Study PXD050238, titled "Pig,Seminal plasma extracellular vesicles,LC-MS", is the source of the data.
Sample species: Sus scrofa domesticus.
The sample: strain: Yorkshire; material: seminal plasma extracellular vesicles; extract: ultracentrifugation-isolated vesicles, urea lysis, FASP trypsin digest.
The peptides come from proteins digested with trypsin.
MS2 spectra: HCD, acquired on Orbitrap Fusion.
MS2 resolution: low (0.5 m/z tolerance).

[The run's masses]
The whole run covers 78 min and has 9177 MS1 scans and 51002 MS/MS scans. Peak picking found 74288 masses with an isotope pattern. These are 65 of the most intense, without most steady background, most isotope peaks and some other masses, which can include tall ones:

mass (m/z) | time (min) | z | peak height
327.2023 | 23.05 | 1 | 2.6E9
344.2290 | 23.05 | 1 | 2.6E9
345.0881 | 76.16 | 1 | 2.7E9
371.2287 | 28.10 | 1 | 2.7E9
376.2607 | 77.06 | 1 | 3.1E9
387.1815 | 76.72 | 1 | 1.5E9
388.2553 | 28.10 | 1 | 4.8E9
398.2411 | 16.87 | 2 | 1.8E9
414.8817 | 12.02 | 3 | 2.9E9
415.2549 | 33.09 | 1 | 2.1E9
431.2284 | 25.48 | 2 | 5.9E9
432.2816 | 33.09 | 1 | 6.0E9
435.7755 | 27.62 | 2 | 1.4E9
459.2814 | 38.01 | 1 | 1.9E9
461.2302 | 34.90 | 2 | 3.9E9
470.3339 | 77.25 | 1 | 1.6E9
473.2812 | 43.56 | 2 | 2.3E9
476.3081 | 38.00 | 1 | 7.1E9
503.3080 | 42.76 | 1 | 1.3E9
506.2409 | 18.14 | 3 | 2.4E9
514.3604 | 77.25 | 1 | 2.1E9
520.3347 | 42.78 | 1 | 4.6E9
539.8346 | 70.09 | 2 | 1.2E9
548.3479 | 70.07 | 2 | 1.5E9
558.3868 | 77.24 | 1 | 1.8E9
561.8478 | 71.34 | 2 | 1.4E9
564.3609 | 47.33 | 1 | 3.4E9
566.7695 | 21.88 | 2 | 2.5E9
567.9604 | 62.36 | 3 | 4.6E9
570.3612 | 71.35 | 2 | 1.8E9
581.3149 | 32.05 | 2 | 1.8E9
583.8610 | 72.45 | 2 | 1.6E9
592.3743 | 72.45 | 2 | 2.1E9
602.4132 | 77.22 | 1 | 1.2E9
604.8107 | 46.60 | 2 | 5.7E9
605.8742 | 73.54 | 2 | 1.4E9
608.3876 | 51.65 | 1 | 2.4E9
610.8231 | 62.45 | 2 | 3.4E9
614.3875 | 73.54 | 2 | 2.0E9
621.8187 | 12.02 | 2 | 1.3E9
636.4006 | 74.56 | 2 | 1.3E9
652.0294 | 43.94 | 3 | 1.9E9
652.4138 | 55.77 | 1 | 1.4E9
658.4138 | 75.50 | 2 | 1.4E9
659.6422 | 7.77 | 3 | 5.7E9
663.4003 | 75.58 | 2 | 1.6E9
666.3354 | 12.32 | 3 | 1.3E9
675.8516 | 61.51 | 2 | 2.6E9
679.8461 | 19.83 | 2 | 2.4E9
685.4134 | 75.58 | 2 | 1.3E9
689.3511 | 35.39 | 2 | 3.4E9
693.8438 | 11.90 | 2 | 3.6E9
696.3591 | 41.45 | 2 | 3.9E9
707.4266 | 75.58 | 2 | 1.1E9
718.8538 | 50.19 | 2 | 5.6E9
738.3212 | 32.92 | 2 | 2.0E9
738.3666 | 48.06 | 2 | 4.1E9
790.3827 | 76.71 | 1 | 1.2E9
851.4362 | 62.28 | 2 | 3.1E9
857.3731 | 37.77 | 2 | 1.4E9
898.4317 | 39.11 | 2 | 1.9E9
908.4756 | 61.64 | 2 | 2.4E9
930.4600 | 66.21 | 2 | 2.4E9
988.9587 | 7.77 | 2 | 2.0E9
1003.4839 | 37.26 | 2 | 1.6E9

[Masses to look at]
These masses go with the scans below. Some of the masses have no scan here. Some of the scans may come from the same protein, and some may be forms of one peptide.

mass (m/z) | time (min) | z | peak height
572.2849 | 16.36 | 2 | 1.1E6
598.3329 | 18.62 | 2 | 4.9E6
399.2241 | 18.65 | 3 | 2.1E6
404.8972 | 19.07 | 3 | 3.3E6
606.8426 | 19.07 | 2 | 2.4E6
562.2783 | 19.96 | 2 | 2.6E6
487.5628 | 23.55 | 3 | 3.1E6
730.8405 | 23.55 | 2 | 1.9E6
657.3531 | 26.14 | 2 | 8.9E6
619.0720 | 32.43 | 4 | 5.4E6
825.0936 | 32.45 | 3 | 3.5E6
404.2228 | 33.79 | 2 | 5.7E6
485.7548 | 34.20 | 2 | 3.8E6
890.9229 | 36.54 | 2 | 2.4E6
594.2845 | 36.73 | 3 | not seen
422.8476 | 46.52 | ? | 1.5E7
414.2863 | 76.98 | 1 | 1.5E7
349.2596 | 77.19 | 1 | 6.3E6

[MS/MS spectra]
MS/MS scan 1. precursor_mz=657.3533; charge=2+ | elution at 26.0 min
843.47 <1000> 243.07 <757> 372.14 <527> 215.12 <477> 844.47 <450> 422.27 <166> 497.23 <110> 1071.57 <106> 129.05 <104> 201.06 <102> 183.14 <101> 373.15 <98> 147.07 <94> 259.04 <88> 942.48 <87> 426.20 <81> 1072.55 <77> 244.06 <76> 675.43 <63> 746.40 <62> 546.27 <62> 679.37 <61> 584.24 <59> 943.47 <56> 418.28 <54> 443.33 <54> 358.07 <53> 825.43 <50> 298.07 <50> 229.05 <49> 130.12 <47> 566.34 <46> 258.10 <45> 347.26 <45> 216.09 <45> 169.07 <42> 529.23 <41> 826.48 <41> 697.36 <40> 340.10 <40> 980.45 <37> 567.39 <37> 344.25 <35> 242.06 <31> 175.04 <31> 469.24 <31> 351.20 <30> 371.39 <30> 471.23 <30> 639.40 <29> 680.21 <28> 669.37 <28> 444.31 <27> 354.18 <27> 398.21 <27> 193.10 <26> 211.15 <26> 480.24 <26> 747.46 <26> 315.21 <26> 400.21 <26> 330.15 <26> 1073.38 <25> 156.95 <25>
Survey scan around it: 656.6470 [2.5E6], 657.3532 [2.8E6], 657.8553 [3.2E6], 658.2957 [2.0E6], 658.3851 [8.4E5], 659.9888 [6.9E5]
Identified fragments: 147.07 = y1 +K, 347.26 = y3 +SL, 418.28 = y4 +A, 546.27 = y5 +Q, 675.43 = y6 +E, 746.40 = y7 +A, 843.47 = y8 +P, 422.27 = y8^2+, 942.48 = y9 +V, 1071.57 = y10 +E, 243.07 = b2 +LE, 372.14 = b3 +E, 471.23 = b4 +V, 639.40 = b6 +PA, 129.05 = y1-18, 330.15 = y3-17, 400.21 = y4-18, 529.23 = y5-17, 825.43 = y8-18, 354.18 = b3-18, 215.12 = a2, 344.25 = a3, 443.33 = a4, 373.15 = b3 iso1, 747.46 = y7 iso1, 844.47 = y8 iso1, 943.47 = y9 iso1, 1072.55 = y10 iso1
First choice: LEEVPAEQASLK (99%)

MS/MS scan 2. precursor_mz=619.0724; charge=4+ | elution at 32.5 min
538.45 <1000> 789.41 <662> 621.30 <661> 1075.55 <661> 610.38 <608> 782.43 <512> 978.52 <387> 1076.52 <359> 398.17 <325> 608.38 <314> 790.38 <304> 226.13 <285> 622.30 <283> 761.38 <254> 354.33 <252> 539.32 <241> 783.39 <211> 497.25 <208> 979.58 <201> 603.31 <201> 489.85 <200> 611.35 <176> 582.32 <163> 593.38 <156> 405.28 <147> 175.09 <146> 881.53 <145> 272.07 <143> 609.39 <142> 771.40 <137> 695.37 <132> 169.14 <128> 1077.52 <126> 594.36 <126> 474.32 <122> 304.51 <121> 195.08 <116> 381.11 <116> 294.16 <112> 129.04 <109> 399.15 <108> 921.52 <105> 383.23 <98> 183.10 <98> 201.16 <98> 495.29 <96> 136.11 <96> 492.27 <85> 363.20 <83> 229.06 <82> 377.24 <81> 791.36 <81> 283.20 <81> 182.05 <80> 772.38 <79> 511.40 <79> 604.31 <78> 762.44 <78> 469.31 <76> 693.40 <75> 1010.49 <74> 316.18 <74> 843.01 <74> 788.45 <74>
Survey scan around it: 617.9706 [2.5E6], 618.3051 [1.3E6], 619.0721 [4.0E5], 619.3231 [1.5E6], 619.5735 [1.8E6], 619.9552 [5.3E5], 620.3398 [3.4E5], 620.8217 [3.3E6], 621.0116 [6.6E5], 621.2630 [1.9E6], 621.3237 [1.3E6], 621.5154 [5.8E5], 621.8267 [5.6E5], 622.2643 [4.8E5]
Identified fragments: 175.09 = y1 +R, 383.23 = y3 +AH, 511.40 = y4 +Q, 608.38 = y5 +P, 695.37 = y6 +S, 782.43 = y7 +S, 881.53 = y8 +V, 978.52 = y9 +P, 489.85 = y9^2+, 1075.55 = y10 +P, 538.45 = y10^2+, 843.01 = y16^2+, 195.08 = b2 +HG, 405.28 = b4 +PI, 492.27 = b5 +S, 621.30 = b6 +E, 789.41 = b8 +PA, 294.16 = y2-18, 474.32 = b5-18, 603.31 = b6-18, 771.40 = b8-18, 377.24 = a4, 604.31 = b6-18 iso1, 609.39 = y5 iso1, 622.30 = b6 iso1, 772.38 = b8-18 iso1, 783.39 = y7 iso1, 790.38 = b8 iso1, 979.58 = y9 iso1, 1076.52 = y10 iso1
First choice: HGPISEPAPQGDVLPPVSSPQAHR (99%)

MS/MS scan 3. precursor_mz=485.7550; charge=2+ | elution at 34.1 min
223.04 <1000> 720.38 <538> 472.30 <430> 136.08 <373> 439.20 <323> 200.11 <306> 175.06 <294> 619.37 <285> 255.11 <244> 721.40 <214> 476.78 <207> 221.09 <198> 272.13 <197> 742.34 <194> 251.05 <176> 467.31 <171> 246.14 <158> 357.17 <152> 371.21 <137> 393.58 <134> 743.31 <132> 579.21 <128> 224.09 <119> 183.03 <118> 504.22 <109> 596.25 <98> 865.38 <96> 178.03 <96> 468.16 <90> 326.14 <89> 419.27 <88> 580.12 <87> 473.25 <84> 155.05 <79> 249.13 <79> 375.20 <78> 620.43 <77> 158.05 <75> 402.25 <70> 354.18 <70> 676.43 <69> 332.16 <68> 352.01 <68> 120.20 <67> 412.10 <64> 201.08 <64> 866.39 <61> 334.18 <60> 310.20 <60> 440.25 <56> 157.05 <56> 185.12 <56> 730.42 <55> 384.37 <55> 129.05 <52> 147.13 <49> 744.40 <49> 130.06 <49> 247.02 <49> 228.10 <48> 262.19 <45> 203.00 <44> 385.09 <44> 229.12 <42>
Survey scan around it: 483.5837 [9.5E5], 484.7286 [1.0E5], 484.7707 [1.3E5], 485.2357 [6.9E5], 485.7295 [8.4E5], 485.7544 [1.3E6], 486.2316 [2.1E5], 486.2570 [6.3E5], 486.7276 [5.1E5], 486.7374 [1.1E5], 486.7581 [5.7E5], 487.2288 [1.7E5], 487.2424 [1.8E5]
Identified fragments: 175.06 = y1 +R, 272.13 = y2 +P, 371.21 = y3 +V, 472.30 = y4 +T, 619.37 = y5 +F, 310.20 = y5^2+, 720.38 = y6 +T, 251.05 = b2 +SY, 157.05 = y1-18, 158.05 = y1-17, 255.11 = y2-17, 354.18 = y3-17, 865.38 = y7-18, 334.18 = b3-18, 223.04 = a2, 476.78 = parent-18^2+, 120.20 = immonium F, 136.08 = immonium Y, 473.25 = y4 iso1, 620.43 = y5 iso1, 721.40 = y6 iso1
First choice: SYTFTVPR (99%)

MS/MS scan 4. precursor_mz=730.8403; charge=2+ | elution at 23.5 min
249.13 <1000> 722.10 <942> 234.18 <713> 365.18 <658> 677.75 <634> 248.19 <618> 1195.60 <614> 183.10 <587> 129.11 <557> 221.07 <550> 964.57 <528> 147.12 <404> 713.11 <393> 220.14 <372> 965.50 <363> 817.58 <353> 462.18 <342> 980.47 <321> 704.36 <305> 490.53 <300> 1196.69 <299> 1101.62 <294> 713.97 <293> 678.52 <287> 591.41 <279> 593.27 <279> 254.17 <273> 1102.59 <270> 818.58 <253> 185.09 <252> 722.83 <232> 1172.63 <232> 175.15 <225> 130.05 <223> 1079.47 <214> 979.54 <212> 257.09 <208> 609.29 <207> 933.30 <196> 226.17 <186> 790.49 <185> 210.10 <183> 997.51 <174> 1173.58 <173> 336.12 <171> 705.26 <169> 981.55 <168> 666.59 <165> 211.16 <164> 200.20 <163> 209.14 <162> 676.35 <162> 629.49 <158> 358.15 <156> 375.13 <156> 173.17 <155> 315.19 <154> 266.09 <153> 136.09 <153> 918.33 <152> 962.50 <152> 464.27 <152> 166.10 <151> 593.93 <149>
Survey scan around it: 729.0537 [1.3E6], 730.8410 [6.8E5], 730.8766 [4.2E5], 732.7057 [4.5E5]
Identified fragments: 147.12 = y1 +K, 234.18 = y2 +S, 365.18 = y3 +M, 464.27 = y4 +V, 593.27 = y5 +E, 964.57 = y8 +ELE, 1195.60 = y11 +SGS, 266.09 = b2 +QH, 997.51 = b9, 129.11 = y1-18, 248.19 = b2-18, 249.13 = b2-17, 336.12 = b3-17, 609.29 = b6-17, 1079.47 = b10-17, 722.10 = parent-18^2+, 965.50 = y8 iso1, 1196.69 = y11 iso1
First choice: QHSGSELEEVMSK (99%)

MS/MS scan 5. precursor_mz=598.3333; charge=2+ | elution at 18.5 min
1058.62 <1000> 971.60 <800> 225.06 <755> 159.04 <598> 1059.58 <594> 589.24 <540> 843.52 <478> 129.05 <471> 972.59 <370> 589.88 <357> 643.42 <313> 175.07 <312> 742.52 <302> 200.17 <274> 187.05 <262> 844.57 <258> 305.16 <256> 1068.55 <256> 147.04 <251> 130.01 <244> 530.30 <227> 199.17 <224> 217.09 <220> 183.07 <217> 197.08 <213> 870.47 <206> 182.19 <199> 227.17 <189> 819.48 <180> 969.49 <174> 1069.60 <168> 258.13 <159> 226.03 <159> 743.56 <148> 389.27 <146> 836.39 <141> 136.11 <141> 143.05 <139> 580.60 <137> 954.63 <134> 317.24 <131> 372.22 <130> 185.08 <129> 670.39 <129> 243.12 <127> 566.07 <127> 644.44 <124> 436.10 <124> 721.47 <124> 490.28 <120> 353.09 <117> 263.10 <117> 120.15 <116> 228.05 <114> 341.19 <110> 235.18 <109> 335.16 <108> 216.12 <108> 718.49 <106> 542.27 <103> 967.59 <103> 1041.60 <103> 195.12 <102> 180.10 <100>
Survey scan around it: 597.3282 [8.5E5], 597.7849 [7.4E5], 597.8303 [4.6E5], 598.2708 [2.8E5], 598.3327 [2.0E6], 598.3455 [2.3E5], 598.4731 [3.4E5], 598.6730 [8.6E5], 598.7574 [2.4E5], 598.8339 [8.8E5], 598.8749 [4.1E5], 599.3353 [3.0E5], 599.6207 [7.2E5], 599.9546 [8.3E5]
Identified fragments: 175.07 = y1 +R, 530.30 = y4 +NQL, 643.42 = y5 +L, 742.52 = y6 +V, 843.52 = y7 +T, 971.60 = y8 +Q, 1058.62 = y9 +S, 225.06 = b2 +HS, 353.09 = b3 +Q, 1041.60 = y9-17, 335.16 = b3-18, 197.08 = a2, 589.24 = parent-18^2+, 644.44 = y5 iso1, 743.56 = y6 iso1, 844.57 = y7 iso1, 972.59 = y8 iso1, 1059.58 = y9 iso1
First choice: HSQTVLNQLR (99%)

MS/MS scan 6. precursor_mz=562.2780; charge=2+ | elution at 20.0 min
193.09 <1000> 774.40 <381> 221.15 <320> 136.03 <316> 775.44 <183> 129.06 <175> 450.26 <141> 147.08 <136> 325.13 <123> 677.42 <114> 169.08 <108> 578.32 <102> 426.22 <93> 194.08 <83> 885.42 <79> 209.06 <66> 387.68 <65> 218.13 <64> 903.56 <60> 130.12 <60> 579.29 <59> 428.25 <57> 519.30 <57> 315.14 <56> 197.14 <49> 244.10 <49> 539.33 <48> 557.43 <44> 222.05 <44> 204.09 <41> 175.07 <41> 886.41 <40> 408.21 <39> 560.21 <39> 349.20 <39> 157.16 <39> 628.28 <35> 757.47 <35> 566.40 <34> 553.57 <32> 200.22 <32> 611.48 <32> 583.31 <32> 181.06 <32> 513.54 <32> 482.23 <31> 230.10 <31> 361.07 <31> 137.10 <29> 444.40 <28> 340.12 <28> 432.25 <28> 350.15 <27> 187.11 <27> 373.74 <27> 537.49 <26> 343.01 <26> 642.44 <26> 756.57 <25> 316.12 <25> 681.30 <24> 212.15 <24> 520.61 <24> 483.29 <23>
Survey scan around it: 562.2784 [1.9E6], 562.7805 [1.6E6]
Identified fragments: 147.08 = y1 +K, 218.13 = y2 +A, 349.20 = y3 +M, 450.26 = y4 +T, 578.32 = y5 +Q, 677.42 = y6 +V, 774.40 = y7 +P, 903.56 = y8 +E, 221.15 = b2 +GY, 129.06 = y1-18, 200.22 = y2-18, 432.25 = y4-18, 885.42 = y8-18, 193.09 = a2, 136.03 = immonium Y
First choice: GYEPVQTMAK (99%)

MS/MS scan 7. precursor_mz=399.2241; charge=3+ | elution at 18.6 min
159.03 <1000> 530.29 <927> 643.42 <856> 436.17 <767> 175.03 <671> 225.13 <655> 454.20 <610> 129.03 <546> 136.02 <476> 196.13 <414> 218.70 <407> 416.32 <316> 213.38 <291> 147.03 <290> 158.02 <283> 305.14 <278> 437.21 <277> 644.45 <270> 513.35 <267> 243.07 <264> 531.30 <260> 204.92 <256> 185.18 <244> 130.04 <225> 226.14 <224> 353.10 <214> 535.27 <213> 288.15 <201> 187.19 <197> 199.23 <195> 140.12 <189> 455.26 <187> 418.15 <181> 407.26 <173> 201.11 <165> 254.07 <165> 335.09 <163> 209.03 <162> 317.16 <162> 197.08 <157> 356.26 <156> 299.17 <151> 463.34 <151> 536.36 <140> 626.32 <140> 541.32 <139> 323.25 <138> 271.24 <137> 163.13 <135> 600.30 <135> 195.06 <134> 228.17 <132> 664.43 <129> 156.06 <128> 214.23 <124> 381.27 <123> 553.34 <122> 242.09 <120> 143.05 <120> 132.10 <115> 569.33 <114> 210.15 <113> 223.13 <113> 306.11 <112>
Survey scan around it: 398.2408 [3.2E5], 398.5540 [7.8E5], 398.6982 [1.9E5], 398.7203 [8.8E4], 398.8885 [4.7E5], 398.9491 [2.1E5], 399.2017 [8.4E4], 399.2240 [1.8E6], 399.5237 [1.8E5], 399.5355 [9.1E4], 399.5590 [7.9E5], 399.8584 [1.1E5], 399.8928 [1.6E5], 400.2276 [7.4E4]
The same neutral mass as scan 5, at another charge and at about the same time. Recurring here: scan 5's b2, b3, y1, y4 and y5.
Identified fragments: 175.03 = y1 +R, 288.15 = y2 +L, 416.32 = y3 +Q, 530.29 = y4 +N, 643.42 = y5 +L, 225.13 = b2 +HS, 353.10 = b3 +Q, 454.20 = b4 +T, 553.34 = b5 +V, 271.24 = y2-17, 436.17 = b4-18, 455.26 = b4 iso1, 531.30 = y4 iso1, 644.45 = y5 iso1
First choice: HSQTVLNQLR (99%)

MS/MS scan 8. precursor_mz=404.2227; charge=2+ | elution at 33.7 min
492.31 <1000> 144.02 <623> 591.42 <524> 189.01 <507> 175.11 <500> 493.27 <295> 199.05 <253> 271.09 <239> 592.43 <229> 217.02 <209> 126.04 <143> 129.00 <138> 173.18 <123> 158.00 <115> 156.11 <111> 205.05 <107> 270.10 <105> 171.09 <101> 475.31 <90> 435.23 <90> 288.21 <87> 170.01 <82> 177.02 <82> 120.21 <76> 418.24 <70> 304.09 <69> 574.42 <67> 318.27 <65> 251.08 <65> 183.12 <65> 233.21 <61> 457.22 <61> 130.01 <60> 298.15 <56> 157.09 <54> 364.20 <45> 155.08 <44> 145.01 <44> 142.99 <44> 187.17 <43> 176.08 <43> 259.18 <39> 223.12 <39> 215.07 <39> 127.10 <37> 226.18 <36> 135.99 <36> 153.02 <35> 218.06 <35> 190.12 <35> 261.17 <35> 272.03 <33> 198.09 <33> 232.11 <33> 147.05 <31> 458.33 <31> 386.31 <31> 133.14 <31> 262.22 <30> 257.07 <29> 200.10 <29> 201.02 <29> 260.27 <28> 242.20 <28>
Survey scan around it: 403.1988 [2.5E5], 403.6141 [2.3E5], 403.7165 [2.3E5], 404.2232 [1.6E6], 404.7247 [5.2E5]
Identified fragments: 175.11 = y1 +R, 288.21 = y2 +L, 435.23 = y3 +F, 492.31 = y4 +G, 591.42 = y5 +V, 217.02 = b2 +DT, 158.00 = y1-17, 270.10 = y2-18, 271.09 = y2-17, 418.24 = y3-17, 475.31 = y4-17, 199.05 = b2-18, 298.15 = b3-18, 189.01 = a2, 493.27 = y4 iso1, 592.43 = y5 iso1
First choice: DTVGFLR (99%)

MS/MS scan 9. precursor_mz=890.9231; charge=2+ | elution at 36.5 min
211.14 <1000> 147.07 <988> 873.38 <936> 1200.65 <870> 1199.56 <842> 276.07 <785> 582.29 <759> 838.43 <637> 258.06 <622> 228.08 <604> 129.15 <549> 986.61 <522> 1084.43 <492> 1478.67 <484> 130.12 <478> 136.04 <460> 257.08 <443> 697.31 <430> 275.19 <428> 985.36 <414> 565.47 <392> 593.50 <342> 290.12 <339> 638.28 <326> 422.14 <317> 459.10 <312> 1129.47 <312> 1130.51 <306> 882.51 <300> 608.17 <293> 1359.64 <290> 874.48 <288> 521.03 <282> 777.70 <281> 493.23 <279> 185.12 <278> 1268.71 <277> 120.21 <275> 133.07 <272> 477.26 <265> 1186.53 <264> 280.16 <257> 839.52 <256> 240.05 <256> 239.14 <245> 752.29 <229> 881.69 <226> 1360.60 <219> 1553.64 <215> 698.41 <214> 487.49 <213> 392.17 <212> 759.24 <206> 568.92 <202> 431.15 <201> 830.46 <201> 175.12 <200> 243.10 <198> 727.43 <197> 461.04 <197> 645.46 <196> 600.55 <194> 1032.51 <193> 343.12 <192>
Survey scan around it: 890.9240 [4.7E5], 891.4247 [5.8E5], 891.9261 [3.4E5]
Identified fragments: 147.07 = y1 +K, 275.19 = y2 +Q, 582.29 = y4 +C(+57.02)F, 697.31 = y5 +D, 1553.64 = y13, 777.70 = y13^2+, 228.08 = b2 +AR, 638.28 = b6, 838.43 = b8 +AE, 985.36 = b9 +F, 493.23 = b9^2+, 1084.43 = b10 +V, 1199.56 = b11 +D, 600.55 = b11^2+, 129.15 = y1-18, 257.08 = y2-18, 211.14 = b2-17, 422.14 = y3 or b4, 1359.64 = y11 or b12, 881.69 = parent-18^2+, 120.21 = immonium F, 698.41 = y5 iso1, 839.52 = b8 iso1
First choice: ARPPSEAEFVDC(+57.02)FQK (99%)

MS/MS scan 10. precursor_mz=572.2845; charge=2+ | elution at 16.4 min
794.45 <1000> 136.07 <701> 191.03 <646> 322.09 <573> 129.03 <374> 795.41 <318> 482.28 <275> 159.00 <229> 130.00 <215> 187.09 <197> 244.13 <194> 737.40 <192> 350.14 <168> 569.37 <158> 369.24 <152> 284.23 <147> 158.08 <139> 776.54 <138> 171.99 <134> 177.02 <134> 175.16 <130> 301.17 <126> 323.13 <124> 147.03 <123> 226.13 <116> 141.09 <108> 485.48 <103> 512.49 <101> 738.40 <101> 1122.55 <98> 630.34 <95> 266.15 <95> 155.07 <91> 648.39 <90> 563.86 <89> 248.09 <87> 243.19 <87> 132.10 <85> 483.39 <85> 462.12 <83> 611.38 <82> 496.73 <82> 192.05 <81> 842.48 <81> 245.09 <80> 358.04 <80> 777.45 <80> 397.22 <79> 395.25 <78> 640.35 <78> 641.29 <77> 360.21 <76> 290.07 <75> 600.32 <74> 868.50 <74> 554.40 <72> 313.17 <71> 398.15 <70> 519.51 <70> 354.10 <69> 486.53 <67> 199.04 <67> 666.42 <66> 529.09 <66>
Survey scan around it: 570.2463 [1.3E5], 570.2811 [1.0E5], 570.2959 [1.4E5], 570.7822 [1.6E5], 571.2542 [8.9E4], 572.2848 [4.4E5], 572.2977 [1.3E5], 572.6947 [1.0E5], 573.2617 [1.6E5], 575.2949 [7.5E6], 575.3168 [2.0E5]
Identified fragments: 147.03 = y1 +K, 284.23 = y2 +H, 482.28 = y4 +PT, 569.37 = y5 +S, 640.35 = y6 +A, 737.40 = y7 +P, 369.24 = y7^2+, 794.45 = y8 +G, 350.14 = b2 +YW, 129.03 = y1-18, 266.15 = y2-18, 360.21 = y7-18^2+, 842.48 = b8-18, 322.09 = a2, 159.00 = immonium W, 483.39 = y4 iso1, 738.40 = y7 iso1, 795.41 = y8 iso1
First choice: YWGPASPTHK (98%)

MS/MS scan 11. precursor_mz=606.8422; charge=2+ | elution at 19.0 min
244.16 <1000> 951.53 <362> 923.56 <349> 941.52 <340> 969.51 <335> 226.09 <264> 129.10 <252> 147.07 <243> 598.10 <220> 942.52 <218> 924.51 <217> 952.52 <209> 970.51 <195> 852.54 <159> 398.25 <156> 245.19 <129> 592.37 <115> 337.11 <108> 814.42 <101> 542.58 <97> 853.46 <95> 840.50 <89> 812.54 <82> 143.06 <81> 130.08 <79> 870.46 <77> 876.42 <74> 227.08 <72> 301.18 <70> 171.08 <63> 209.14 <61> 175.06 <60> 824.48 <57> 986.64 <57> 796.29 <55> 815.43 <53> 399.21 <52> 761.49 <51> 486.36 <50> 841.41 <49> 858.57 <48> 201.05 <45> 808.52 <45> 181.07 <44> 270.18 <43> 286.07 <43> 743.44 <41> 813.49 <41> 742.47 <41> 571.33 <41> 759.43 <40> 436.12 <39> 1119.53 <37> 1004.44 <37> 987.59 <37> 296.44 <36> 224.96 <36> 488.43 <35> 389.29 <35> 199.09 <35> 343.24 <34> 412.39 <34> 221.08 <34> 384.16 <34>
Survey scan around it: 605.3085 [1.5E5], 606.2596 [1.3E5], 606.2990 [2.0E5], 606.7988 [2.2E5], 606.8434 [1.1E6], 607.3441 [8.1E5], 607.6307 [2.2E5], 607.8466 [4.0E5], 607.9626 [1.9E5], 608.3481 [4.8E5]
Identified fragments: 147.07 = y1 +K, 244.16 = y2 +P, 343.24 = y3 +V, 759.43 = y6 +RPY, 858.57 = y7 +V, 986.64 = y8 +Q, 542.58 = y9^2+ +P, 870.46 = b7, 969.51 = b8 +V, 129.10 = y1-18, 226.09 = y2-18, 488.43 = y4-18, 742.47 = y6-17, 840.50 = y7-18, 209.14 = b2-18, 337.11 = b3-18, 436.12 = b4-18, 592.37 = b5-18, 852.54 = b7-18, 951.53 = b8-18, 199.09 = a2, 941.52 = a8, 598.10 = parent-18^2+, 970.51 = b8 iso1, 987.59 = y8 iso1
First choice: EPQVRPYVPK (99%)

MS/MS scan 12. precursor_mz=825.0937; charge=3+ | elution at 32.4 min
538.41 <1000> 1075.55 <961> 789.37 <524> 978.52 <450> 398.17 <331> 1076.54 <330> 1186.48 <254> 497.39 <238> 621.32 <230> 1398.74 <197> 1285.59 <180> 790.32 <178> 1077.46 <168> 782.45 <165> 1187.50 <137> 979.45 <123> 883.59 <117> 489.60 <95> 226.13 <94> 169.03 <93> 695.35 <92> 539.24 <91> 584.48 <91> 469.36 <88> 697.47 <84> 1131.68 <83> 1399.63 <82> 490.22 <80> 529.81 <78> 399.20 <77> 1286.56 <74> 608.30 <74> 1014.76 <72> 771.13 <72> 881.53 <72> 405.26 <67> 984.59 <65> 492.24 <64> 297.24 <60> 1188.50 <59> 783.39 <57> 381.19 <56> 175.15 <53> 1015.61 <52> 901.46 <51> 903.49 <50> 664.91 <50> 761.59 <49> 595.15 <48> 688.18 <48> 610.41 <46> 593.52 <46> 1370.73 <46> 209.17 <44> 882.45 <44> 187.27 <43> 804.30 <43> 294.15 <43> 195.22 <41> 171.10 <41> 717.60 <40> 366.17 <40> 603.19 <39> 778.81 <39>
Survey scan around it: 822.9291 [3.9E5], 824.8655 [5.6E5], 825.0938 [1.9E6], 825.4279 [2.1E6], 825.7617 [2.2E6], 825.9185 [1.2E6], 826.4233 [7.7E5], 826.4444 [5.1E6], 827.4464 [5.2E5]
The same neutral mass as scan 2, in a different charge state and at about the same time. Shared peaks include scan 2's y1, y5, y6, y7, y8, y9, y10 and y10^2+.
Identified fragments: 175.15 = y1 +R, 608.30 = y5, 695.35 = y6 +S, 782.45 = y7 +S, 881.53 = y8 +V, 978.52 = y9 +P, 1075.55 = y10 +P, 538.41 = y10^2+, 195.22 = b2 +HG, 405.26 = b4 +PI, 492.24 = b5 +S, 621.32 = b6 +E, 789.37 = b8 +PA, 1186.48 = b12, 1285.59 = b13 +V, 1398.74 = b14 +L, 294.15 = y2-18, 366.17 = y3-17, 603.19 = b6-18, 783.39 = y7 iso1, 790.32 = b8 iso1, 882.45 = y8 iso1, 979.45 = y9 iso1, 1076.54 = y10 iso1, 1187.50 = b12 iso1, 1286.56 = b13 iso1, 1399.63 = b14 iso1
First choice: HGPISEPAPQGDVLPPVSSPQAHR (99%)

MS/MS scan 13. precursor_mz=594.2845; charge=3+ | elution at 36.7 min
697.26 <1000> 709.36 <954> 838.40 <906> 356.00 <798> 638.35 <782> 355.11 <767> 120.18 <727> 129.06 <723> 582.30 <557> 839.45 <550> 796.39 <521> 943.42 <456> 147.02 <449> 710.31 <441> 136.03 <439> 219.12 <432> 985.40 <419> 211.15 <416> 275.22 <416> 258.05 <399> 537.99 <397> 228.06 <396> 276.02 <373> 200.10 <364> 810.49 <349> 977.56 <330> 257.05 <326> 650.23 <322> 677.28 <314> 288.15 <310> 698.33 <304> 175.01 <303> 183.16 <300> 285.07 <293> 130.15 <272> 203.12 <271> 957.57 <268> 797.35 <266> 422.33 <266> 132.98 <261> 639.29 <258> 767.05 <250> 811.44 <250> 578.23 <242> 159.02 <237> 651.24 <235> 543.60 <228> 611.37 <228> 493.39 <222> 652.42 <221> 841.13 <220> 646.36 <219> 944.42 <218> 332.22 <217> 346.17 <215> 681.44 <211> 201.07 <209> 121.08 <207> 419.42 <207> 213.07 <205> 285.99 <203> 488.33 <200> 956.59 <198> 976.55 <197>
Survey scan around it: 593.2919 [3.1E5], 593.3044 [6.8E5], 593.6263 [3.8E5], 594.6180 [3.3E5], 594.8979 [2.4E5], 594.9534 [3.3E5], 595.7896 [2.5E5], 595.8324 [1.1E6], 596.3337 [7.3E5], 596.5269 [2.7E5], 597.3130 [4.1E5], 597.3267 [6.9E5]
Same neutral mass as scan 9, in a different charge state and at about the same time. Recurring here: scan 9's b6, b8, b9, b9^2+, y1, y2, y4 and y5.
Identified fragments: 147.02 = y1 +K, 275.22 = y2 +Q, 582.30 = y4 +C(+57.02)F, 697.26 = y5 +D, 796.39 = y6 +V, 943.42 = y7 +F, 228.06 = b2 +AR, 638.35 = b6, 709.36 = b7 +A, 355.11 = b7^2+, 838.40 = b8 +E, 985.40 = b9 +F, 493.39 = b9^2+, 129.06 = y1-18, 346.17 = b7-18^2+, 200.10 = a2, 422.33 = y3 or b4, 120.18 = immonium F, 639.29 = b6 iso1, 698.33 = y5 iso1, 710.31 = b7 iso1, 797.35 = y6 iso1, 839.45 = b8 iso1, 944.42 = y7 iso1
First choice: ARPPSEAEFVDC(+57.02)FQK (99%)

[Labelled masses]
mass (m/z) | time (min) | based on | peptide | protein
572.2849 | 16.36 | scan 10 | YWGPASPTHK | EPS8L2
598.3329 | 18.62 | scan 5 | HSQTVLNQLR | EPS8L2
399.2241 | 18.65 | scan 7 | HSQTVLNQLR | EPS8L2
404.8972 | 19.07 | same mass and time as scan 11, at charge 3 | EPQVRPYVPK | EPS8L2
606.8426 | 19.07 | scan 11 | EPQVRPYVPK | EPS8L2
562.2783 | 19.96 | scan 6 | GYEPVQTMAK | EPS8L2
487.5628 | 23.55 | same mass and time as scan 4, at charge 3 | QHSGSELEEVMSK | EPS8L2
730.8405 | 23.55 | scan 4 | QHSGSELEEVMSK | EPS8L2
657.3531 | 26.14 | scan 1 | LEEVPAEQASLK | EPS8L2
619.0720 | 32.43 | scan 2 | HGPISEPAPQGDVLPPVSSPQAHR | EPS8L2
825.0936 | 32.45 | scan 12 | HGPISEPAPQGDVLPPVSSPQAHR | EPS8L2
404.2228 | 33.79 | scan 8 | DTVGFLR | EPS8L2
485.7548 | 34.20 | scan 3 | SYTFTVPR | CDH1
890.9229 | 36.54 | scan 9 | ARPPSEAEFVDC(+57.02)FQK | EPS8L2
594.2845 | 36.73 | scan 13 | ARPPSEAEFVDC(+57.02)FQK | EPS8L2
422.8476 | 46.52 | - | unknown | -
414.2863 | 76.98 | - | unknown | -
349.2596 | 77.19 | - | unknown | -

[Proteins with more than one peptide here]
- Scans 1, 2, 4, 5, 6, 7, 8, 9, 10, 11, 12 and 13: 9 peptides of Epidermal growth factor receptor kinase substrate 8-like protein 2 (EPS8L2, A0A5G2QJE4). These scans cover residues 307-316, 492-506, 561-567, 595-604, 648-681, 735-756 and 873-885 of its 898 residues.